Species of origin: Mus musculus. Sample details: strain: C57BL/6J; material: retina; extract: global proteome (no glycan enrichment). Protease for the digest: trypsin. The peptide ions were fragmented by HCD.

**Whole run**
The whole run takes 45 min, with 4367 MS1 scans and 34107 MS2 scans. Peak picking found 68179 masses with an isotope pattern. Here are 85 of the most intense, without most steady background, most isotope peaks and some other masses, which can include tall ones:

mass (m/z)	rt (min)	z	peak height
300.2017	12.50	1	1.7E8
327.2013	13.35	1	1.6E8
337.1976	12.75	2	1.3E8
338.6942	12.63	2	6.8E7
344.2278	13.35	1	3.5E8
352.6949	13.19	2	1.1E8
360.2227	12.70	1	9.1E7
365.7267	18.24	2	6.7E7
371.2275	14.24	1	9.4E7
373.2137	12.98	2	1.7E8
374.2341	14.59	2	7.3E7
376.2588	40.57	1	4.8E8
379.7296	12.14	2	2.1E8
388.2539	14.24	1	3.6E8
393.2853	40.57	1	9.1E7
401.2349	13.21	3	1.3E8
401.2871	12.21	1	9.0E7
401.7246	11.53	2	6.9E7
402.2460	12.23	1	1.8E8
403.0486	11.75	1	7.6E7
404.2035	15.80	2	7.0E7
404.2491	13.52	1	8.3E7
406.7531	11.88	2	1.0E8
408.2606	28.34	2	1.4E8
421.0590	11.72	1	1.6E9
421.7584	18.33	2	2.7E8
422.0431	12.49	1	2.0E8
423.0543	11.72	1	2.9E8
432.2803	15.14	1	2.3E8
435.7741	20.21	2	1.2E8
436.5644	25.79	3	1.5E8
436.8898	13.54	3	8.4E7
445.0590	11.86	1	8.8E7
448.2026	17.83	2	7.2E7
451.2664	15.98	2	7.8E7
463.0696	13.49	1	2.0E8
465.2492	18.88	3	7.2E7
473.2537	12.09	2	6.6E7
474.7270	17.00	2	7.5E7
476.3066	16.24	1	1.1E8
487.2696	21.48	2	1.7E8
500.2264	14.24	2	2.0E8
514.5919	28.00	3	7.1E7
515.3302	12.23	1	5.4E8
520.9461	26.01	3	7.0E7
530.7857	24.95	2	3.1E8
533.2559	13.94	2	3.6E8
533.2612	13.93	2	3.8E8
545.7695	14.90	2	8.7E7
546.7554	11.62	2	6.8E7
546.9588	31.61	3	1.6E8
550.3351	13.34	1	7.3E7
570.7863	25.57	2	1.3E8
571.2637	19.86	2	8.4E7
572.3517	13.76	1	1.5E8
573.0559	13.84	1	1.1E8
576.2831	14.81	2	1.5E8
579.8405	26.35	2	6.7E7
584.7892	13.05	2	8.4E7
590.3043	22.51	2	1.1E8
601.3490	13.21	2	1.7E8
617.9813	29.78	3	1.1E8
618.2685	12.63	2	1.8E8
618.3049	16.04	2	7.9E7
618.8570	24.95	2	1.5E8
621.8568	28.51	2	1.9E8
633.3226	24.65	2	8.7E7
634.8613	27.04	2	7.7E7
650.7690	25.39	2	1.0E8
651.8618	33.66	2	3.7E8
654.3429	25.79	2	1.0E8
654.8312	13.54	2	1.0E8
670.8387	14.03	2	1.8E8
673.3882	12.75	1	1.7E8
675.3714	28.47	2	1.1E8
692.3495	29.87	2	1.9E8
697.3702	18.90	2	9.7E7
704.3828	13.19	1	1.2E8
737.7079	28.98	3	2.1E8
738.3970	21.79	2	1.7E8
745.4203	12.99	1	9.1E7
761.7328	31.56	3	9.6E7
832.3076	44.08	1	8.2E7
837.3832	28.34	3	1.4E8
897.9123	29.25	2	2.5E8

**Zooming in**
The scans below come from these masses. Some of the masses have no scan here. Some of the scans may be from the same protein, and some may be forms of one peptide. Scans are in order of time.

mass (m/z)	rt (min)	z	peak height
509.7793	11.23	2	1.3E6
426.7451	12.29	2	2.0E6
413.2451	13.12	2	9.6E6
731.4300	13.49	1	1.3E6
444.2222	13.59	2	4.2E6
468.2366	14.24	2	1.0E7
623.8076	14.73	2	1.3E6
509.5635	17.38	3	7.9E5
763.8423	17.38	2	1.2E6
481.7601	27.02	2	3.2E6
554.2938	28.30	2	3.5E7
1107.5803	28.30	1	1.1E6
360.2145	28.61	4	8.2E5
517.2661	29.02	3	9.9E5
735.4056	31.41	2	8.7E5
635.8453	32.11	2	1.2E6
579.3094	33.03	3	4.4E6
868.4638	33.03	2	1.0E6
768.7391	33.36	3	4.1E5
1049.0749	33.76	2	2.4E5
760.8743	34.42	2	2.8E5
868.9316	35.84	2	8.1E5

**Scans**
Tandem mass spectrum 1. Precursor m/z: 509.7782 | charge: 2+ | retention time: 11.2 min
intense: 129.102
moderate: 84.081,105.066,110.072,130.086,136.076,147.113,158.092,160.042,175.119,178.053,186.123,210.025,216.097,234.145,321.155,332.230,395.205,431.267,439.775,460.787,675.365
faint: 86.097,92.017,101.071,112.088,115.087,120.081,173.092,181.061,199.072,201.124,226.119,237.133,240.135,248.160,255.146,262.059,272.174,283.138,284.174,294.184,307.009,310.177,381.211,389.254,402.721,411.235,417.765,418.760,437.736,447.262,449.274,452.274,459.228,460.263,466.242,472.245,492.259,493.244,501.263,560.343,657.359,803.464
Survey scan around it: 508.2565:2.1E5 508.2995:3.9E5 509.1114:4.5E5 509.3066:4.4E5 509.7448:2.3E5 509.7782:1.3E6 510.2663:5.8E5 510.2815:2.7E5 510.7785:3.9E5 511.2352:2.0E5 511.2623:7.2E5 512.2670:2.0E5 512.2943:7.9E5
Assignments: 84.081 (immonium K-17), 86.097 (immonium L/I), 101.071 (immonium Q), 129.102 (y1-18), 130.086 (y1-17), 147.113 (y1), 199.072 (b2-17), 216.097 (b2), 332.230 (y3), 447.262 (y4), 459.228 (b4), 501.263 (precursor-17^2), 560.343 (y5), 657.359 (y6-18), 675.365 (y6), 803.464 (y7)
Leading candidate: SQKDIDGKK (prob. 99%)

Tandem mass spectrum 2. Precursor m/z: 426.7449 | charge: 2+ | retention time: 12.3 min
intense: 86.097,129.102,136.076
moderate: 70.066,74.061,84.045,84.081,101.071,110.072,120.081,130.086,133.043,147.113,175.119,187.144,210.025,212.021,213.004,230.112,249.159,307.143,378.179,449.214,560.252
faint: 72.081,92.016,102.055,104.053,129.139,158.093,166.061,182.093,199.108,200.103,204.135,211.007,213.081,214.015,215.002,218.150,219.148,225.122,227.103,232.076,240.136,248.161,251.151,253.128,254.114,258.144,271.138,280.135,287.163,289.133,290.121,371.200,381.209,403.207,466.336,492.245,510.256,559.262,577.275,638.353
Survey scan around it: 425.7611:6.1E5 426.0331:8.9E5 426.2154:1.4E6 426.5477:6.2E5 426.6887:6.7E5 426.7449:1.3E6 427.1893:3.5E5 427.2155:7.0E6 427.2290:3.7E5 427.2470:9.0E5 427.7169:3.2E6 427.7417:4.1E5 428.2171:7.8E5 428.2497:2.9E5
Assignments: 74.061 (a1), 84.045 (immonium E-18), 84.081 (immonium K-17), 86.097 (immonium L/I), 102.055 (immonium E), 129.102 (y1-18), 130.086 (y1-17), 136.076 (immonium Y), 147.113 (y1), 187.144 (a2), 218.150 (y2), 381.209 (y3), 492.245 (y4-18), 510.256 (y4), 638.353 (y5)
Leading candidate: TIKEYAK (prob. 98%)

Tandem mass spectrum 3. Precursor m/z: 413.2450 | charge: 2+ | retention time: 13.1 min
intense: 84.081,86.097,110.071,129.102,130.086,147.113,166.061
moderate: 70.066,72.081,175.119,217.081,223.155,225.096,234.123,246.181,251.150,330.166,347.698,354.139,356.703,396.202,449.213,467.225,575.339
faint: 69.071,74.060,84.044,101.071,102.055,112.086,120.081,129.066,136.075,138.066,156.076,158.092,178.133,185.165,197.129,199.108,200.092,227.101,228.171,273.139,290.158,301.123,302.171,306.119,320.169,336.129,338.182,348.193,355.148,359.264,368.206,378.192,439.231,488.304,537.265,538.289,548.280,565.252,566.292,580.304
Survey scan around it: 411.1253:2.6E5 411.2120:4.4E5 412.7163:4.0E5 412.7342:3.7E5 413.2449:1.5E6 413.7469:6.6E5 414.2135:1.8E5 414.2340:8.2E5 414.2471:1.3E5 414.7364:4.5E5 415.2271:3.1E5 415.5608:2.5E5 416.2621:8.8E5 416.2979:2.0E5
Assignments: -
Leading candidate: no confident match

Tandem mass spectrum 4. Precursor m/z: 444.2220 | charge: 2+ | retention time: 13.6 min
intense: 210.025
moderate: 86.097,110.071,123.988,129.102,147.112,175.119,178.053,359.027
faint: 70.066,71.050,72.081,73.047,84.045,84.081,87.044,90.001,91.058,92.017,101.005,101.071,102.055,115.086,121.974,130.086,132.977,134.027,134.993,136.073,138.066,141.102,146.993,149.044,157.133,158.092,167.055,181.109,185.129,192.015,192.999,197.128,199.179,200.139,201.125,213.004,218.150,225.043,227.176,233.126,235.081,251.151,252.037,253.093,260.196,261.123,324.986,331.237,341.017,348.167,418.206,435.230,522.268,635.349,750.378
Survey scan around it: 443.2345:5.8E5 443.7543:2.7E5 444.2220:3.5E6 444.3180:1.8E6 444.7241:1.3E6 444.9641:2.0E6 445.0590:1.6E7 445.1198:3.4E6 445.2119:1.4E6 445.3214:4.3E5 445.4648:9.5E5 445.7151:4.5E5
Assignments: 70.066 (immonium P), 86.097 (immonium L/I), 110.071 (immonium H), 136.073 (immonium Y), 158.092 (y1-17), 175.119 (y1), 235.081 (b2-18), 253.093 (b2), 348.167 (b3-18), 418.206 (y3-17), 435.230 (y3), 522.268 (y4), 635.349 (y5), 750.378 (y6)
Leading candidate: HDLSPYR (prob. 99%)

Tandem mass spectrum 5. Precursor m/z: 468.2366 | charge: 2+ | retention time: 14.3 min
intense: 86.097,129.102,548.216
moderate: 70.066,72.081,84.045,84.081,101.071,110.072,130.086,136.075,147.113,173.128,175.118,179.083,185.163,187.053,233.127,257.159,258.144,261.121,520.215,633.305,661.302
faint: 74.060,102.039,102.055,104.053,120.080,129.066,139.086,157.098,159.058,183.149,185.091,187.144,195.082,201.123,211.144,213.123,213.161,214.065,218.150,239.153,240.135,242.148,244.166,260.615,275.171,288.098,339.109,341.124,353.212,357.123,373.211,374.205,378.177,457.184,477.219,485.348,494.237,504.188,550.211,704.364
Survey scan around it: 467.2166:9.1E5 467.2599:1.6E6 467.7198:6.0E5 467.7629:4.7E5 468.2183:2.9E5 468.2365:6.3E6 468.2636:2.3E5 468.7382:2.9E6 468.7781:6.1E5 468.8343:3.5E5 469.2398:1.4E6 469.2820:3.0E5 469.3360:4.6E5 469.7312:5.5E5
Assignments: 70.066 (immonium P), 84.045 (immonium Q-17), 84.081 (immonium K-17), 86.097 (immonium L/I), 101.071 (immonium Q), 104.053 (immonium M), 129.102 (y1-18), 130.086 (y1-17), 136.075 (immonium Y), 147.113 (y1), 187.053 (b2-18), 257.159 (y2-18), 258.144 (y2-17), 275.171 (y2), 288.098 (b3), 374.205 (int(PYL)), 548.216 (b5), 633.305 (a6), 661.302 (b6)
Leading candidate: M[+15.9949]GT[-18.0106]PYLQK (prob. 55%)

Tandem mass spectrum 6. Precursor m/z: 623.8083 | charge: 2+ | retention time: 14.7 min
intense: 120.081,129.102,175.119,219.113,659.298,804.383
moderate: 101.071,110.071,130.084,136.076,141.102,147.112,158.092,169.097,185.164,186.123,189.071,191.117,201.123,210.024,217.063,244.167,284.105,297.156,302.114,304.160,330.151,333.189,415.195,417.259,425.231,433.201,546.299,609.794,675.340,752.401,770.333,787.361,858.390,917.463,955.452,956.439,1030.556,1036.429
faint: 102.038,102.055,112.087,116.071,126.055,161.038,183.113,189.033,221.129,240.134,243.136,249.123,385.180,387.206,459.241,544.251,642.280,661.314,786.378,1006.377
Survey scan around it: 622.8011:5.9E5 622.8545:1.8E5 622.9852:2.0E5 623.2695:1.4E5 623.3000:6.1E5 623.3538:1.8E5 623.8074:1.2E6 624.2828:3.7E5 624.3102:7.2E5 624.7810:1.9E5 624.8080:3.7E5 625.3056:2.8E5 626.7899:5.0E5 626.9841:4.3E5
Assignments: 102.055 (immonium E), 112.087 (immonium R-17), 158.092 (y1-17), 175.119 (y1), 189.071 (a2), 217.063 (b2), 330.151 (b3), 417.259 (y4), 459.241 (y8^2), 546.299 (y5), 675.340 (y6), 786.378 (y7-18), 787.361 (y7-17), 804.383 (y7), 917.463 (y8), 1030.556 (y9)
Leading candidate: M[+15.9949]S[-18.0106]LIEEEGGKR (prob. 90%)

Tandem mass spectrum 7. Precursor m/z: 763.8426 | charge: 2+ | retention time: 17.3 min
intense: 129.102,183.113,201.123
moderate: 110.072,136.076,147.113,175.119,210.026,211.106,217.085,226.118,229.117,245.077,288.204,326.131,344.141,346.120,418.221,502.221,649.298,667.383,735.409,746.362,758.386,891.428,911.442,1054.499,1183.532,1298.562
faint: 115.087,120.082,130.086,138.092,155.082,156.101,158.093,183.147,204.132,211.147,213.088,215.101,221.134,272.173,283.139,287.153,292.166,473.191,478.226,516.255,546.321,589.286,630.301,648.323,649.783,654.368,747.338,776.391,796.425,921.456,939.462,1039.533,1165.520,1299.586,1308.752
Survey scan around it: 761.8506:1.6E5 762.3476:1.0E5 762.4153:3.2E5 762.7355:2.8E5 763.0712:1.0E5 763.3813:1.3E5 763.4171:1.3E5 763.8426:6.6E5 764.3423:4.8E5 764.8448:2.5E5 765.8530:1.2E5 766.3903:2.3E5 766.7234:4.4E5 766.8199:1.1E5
Assignments: 120.082 (immonium F), 136.076 (immonium Y), 201.123 (a2), 211.106 (b2-18), 213.088 (int(PD)), 215.101 (int(VD)), 229.117 (b2), 245.077 (int(DE)), 292.166 (int(YK)), 326.131 (b3-18), 344.141 (b3), 346.120 (y3), 418.221 (int(NFR)), 473.191 (b4), 502.221 (y4), 516.255 (int(FRPD)), 649.298 (y5), 649.783 (y10^2), 891.428 (y7), 1054.499 (y8), 1165.520 (y9-18), 1183.532 (y9), 1298.562 (y10)
Leading candidate: EVDEYKNFRPDD (prob. 99%)

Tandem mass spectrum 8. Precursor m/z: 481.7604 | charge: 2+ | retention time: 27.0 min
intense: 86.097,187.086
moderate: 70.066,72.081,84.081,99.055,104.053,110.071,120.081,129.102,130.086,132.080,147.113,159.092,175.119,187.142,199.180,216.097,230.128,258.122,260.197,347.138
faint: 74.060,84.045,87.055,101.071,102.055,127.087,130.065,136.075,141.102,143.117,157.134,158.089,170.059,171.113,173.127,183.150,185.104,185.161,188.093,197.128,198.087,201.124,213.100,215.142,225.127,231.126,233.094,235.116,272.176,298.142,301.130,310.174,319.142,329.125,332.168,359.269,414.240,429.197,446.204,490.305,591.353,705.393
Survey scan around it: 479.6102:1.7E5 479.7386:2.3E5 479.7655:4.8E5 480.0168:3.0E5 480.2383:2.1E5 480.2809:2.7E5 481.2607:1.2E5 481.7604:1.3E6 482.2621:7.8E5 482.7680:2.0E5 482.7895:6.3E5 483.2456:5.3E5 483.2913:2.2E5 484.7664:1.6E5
Assignments: 72.081 (immonium V), 74.060 (immonium T), 84.081 (immonium K-17), 86.097 (immonium L/I), 87.055 (immonium N), 104.053 (immonium M), 129.102 (y1-18), 130.086 (y1-17), 147.113 (y1), 159.092 (immonium W), 230.128 (a2), 258.122 (b2), 260.197 (y2), 329.125 (int(NTM-18)), 347.138 (int(NTM)), 359.269 (y3), 446.204 (int(NTMV)), 490.305 (y4), 591.353 (y5), 705.393 (y6)
Leading candidate: AWNTMVLK (prob. 99%)

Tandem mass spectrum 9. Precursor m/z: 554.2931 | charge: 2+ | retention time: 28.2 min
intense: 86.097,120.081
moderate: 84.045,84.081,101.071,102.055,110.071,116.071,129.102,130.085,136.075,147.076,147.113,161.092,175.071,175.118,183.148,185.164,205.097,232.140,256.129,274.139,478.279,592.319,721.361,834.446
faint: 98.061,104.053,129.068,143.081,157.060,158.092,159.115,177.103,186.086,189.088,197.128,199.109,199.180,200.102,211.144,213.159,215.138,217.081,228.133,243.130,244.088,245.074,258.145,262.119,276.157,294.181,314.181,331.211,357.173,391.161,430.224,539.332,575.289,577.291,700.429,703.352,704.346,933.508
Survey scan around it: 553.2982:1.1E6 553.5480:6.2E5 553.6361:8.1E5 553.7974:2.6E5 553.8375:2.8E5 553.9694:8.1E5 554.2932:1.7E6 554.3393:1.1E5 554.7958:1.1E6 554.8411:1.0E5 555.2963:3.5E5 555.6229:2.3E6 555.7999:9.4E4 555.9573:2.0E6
Assignments: 84.045 (immonium E-18), 86.097 (immonium L/I), 102.055 (immonium E), 120.081 (immonium F), 147.076 (a2), 157.060 (b2-18), 158.092 (y1-17), 175.071 (b2), 175.118 (y1), 185.164 (int(VL-28)), 213.159 (int(VL)), 232.140 (y2), 256.129 (b3-18), 262.119 (int(NF)), 274.139 (b3), 314.181 (y3-17), 331.211 (y3), 391.161 (int(ENF)), 478.279 (y4), 575.289 (y5-17), 592.319 (y5), 703.352 (y6-18), 721.361 (y6), 834.446 (y7), 933.508 (y8)
Leading candidate: SSVLENFVGR (prob. 99%)

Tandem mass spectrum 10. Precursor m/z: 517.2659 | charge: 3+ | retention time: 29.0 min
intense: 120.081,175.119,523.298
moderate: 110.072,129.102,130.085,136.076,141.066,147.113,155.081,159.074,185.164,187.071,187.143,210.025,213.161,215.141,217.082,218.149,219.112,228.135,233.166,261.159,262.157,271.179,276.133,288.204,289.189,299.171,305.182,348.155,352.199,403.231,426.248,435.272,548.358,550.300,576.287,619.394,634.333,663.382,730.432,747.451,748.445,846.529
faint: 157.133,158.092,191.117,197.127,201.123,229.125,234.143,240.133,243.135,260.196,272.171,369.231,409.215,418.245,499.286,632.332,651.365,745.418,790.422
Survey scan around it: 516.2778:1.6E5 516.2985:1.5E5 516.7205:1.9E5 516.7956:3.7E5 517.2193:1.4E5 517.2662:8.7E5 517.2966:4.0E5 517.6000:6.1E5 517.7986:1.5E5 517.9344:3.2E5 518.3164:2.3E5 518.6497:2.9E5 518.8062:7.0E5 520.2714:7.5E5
Assignments: 120.081 (immonium F), 136.076 (immonium Y), 158.092 (y1-17), 175.119 (y1), 191.117 (a2), 219.112 (b2), 262.157 (y5^2), 272.171 (y2), 348.155 (b3), 352.199 (y3-17), 369.231 (y3), 409.215 (y4-17), 426.248 (y4), 523.298 (y5), 634.333 (y6-17), 651.365 (y6)
Leading candidate: FAEFQYLQPGPPR (prob. 99%)

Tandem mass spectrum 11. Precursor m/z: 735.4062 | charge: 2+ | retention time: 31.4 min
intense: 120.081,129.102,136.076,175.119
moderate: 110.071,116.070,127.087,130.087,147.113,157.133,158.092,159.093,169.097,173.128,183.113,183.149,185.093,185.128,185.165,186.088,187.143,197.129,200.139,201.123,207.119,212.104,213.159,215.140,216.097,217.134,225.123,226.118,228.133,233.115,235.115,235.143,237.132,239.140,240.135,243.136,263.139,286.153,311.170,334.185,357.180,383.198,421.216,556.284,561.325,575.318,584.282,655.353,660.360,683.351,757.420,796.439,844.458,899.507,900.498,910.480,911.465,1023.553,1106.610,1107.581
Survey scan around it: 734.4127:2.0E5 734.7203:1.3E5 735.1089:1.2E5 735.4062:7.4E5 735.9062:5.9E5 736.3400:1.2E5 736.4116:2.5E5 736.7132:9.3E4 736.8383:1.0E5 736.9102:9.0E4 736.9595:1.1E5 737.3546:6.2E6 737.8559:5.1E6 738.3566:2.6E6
Assignments: 110.071 (immonium H), 136.076 (immonium Y), 233.115 (y2), 235.143 (a2), 263.139 (b2), 334.185 (int(PHV)), 584.282 (b5), 655.353 (a6), 660.360 (b12-17^2), 683.351 (b6), 796.439 (b7), 910.480 (b8), 1023.553 (b9), 1106.610 (b10-18), 1107.581 (b10-17)
Leading candidate: VYSPHVLNLTLVD (prob. 99%)

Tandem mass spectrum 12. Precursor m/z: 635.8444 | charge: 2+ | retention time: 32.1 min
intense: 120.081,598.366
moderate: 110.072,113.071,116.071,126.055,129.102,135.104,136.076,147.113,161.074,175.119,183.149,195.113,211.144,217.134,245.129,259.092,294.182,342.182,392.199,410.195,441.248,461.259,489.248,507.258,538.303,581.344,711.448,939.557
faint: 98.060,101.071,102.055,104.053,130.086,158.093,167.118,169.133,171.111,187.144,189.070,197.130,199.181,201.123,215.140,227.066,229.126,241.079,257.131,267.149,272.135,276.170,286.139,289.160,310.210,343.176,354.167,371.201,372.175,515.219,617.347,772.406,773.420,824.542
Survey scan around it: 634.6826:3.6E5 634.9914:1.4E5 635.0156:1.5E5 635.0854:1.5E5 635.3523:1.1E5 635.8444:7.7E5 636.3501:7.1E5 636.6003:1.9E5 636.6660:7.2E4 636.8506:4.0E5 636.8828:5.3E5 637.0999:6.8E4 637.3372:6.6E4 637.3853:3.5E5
Assignments: 104.053 (immonium M), 158.093 (y1-17), 161.074 (a2), 175.119 (y1), 189.070 (b2), 272.135 (y2-17), 289.160 (y2), 310.210 (int(PLV)), 354.167 (int(E[+14.0157]DL-18)), 371.201 (y3-17), 372.175 (int(E[+14.0157]DL)), 581.344 (y5-17), 598.366 (y5), 711.448 (y6), 824.542 (y7), 939.557 (y8)
Leading candidate: GME[+14.0157]DLIPLVNR (prob. 90%)

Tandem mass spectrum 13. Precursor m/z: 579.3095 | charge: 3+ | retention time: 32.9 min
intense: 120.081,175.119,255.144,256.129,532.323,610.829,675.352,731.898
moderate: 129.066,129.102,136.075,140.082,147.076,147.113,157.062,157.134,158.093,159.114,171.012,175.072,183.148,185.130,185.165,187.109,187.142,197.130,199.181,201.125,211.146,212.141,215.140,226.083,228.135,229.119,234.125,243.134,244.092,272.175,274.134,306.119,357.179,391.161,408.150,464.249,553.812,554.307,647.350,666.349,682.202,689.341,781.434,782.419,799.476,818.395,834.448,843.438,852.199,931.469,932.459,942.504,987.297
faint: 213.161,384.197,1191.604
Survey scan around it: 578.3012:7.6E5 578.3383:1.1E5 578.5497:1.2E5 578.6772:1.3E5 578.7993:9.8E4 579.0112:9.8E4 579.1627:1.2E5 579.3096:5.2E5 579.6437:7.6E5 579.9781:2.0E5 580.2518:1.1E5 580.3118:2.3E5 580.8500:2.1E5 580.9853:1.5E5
Compared with scan 9, the neutral mass is about 628.34 Da heavier. The peaks in common include that scan's b2, b3 and y1.
Assignments: 120.081 (immonium F), 147.076 (a2), 157.062 (b2-18), 158.093 (y1-17), 159.114 (int(SV-28)), 175.072 (b2), 175.119 (y1), 183.148 (int(LP-28)), 185.165 (int(VL-28)), 187.109 (int(SV)), 211.146 (int(LP)), 213.161 (int(VL)), 215.140 (int(LE-28)), 226.083 (int(EN-18)), 243.134 (int(LE)), 244.092 (int(EN)), 255.144 (y2-17), 256.129 (b3-18), 272.175 (y2), 274.134 (b3), 357.179 (int(LEN)), 391.161 (int(ENF)), 532.323 (y4), 553.812 (y9^2), 610.829 (y10^2), 647.350 (y5), 666.349 (y11-18^2), 675.352 (y11^2), 731.898 (y12^2), 781.434 (y13^2), 843.438 (y7-17), 942.504 (y8-17)
Leading candidate: SSVLENFVGRDFLPR (prob. 99%)

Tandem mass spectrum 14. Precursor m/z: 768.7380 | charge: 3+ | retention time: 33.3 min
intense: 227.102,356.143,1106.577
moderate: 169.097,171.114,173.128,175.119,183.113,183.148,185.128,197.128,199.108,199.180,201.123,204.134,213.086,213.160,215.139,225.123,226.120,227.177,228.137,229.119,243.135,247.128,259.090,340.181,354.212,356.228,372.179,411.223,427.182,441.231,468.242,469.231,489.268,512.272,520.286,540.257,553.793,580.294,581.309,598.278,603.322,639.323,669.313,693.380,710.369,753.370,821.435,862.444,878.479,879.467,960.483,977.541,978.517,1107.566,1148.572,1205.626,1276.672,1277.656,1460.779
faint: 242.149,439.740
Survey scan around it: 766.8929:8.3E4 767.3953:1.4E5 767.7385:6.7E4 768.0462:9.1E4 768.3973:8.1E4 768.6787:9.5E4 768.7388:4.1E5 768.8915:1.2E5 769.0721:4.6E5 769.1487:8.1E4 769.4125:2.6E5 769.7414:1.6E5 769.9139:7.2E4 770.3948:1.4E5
Assignments: 169.097 (b2-17), 229.119 (y2-18), 247.128 (y2), 340.181 (int(PEL)), 354.212 (b4), 356.143 (int(PEE)), 411.223 (b8^2), 427.182 (int(APEE)), 439.740 (b9^2), 468.242 (int(PELQ)), 489.268 (b10^2), 553.793 (b11^2), 580.294 (b6), 603.322 (b12^2), 693.380 (b7), 821.435 (b8), 878.479 (b9), 977.541 (b10), 1106.577 (b11), 1205.626 (b12), 1276.672 (b13), 1460.779 (b15)
Leading candidate: KGPAPELQGVEVALAPEELELD (prob. 90%)

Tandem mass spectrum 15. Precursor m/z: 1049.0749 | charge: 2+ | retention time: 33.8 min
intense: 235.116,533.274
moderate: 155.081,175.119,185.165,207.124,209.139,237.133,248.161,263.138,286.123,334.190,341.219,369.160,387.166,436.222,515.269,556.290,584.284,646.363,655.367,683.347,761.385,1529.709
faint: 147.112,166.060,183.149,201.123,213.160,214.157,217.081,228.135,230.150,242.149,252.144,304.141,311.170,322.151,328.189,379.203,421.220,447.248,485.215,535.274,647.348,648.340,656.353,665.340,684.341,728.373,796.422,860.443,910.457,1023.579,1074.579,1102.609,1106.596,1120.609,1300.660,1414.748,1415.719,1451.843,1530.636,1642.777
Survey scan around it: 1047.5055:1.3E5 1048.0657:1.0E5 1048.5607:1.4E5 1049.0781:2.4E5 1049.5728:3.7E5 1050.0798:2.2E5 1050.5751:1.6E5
Relative to scan 11, this peptide measures about 627.34 Da heavier. Shared peaks include scan 11's b2, b5, b6 and b7. Moved by the same mass: that scan's y2 to 860.443 (y8 here).
Assignments: 147.112 (y1), 155.081 (int(PG)), 185.165 (int(VL-28)), 209.139 (int(HV-28)), 213.160 (int(VL)), 228.135 (int(LN)), 230.150 (y2-18), 237.133 (int(HV)), 248.161 (y2), 263.138 (b2), 286.123 (int(PGM)), 304.141 (int(SPH-18)), 322.151 (int(SPH)), 341.219 (int(LNL)), 379.203 (y3), 387.166 (int(PGMT)), 421.220 (int(SPHV)), 436.222 (y4), 485.215 (int(YSPH)), 515.269 (y5-18), 533.274 (y5), 556.290 (a5), 584.284 (b5), 646.363 (y6), 665.340 (b6-18), 683.347 (b6), 761.385 (y7), 796.422 (b7), 860.443 (y8), 1023.579 (b9), 1074.579 (y10), 1106.596 (b10-18)
Leading candidate: VYSPHVLNLTLVDLPGMTK (prob. 99%)

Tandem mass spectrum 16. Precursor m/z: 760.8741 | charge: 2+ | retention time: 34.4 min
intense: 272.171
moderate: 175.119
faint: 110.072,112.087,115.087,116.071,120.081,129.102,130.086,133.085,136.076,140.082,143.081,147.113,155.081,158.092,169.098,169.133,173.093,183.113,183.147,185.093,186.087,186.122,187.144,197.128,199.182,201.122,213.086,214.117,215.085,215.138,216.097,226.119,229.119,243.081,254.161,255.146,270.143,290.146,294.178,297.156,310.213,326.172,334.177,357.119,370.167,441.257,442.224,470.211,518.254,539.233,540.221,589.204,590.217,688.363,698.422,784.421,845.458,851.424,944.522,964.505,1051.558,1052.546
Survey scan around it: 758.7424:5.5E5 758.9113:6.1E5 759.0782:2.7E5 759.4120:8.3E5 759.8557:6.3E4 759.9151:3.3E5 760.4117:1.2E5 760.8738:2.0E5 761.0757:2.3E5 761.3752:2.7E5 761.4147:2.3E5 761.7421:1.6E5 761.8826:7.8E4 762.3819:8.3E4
Assignments: 112.087 (immonium R-17), 136.076 (immonium Y), 158.092 (y1-17), 175.119 (y1), 215.085 (a2), 243.081 (b2), 290.146 (y2), 334.177 (int(LYG)), 357.119 (b3), 470.211 (b4), 518.254 (y4), 539.233 (b5-18), 540.221 (b5-17), 688.363 (y6), 851.424 (y7), 964.505 (y8), 1051.558 (y9)
Leading candidate: C[+39.9949]VNLSLYGIVEDR (prob. 75%)

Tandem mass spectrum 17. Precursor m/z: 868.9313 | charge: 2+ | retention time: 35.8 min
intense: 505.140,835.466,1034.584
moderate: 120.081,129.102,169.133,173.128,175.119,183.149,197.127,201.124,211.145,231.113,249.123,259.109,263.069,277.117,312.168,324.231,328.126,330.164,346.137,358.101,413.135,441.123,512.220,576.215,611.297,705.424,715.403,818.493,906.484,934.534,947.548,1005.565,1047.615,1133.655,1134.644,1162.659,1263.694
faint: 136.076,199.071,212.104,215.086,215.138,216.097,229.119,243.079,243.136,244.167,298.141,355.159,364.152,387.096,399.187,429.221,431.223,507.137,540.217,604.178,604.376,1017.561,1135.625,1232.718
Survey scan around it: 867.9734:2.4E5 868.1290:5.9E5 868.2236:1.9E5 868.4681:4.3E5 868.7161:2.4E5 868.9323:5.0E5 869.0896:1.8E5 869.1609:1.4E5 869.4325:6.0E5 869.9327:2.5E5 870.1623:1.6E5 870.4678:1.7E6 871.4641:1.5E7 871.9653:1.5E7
Assignments: 129.102 (y1-18), 215.086 (a2), 243.079 (b2), 330.164 (int(SEL)), 505.140 (b4), 604.376 (y5), 705.424 (y6), 947.548 (y8), 1017.561 (y9-17), 1034.584 (y9), 1133.655 (y10), 1232.718 (y11)
Leading candidate: C[+39.9949]VDM[+15.9949]VVSELTSTIRK (prob. 75%)

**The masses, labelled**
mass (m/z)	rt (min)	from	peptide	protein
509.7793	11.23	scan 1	SQKDIDGKK	Dnm1 (or a close relative)
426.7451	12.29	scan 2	TIKEYAK	Pygl
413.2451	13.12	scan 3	no label	-
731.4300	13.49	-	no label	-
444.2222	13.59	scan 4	HDLSPYR	Ccar2
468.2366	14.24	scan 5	M[+15.9949]GT[-18.0106]PYLQK (uncertain)	Dnm1, if the peptide is right
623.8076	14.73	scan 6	M[+15.9949]S[-18.0106]LIEEEGGKR	Pygl
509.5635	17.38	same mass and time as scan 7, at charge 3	EVDEYKNFRPDD	Dnm1
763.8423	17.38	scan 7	EVDEYKNFRPDD	Dnm1
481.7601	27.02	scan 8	AWNTMVLK	Pygl
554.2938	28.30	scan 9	SSVLENFVGR	Dnm1 (or a close relative)
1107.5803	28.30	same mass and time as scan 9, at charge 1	SSVLENFVGR	Dnm1 (or a close relative)
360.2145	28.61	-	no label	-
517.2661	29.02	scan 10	FAEFQYLQPGPPR	Ccar2
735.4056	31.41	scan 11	VYSPHVLNLTLVD	Dnm1
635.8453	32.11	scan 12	GME[+14.0157]DLIPLVNR	Dnm1
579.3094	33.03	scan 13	SSVLENFVGRDFLPR	Dnm1 (or a close relative)
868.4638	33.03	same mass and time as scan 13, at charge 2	SSVLENFVGRDFLPR	Dnm1 (or a close relative)
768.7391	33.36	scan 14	KGPAPELQGVEVALAPEELELD	Sf3b2
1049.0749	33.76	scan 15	VYSPHVLNLTLVDLPGMTK	Dnm1
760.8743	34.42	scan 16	C[+39.9949]VNLSLYGIVEDR (uncertain)	Ccar2, if the peptide is right
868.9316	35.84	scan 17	C[+39.9949]VDM[+15.9949]VVSELTSTIRK (uncertain)	a variant or close relative of Dnm1, if the peptide is right

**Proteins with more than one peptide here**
- Scans 1, 7, 9, 11, 12, 13 and 15: 7 peptides of Dynamin-1 (Dnm1, P39053). These scans cover residues 5-15, 45-59, 124-142, 238-246 and 310-321 of its 867 residues. 3 of the peptides could also come from a close relative. Scans 5 and 17 may belong here too.
- Scans 2, 6 and 8: 3 peptides of Glycogen phosphorylase, liver form (Pygl, Q9ET01). These scans cover residues 429-439, 797-804 and 817-823 of its 850 residues.
- Scans 4 and 10: 2 peptides of Cell cycle and apoptosis regulator protein 2 (Ccar2, Q8VDP4). These scans cover residues 219-225 and 405-417 of its 922 residues. Scan 16 may belong here too.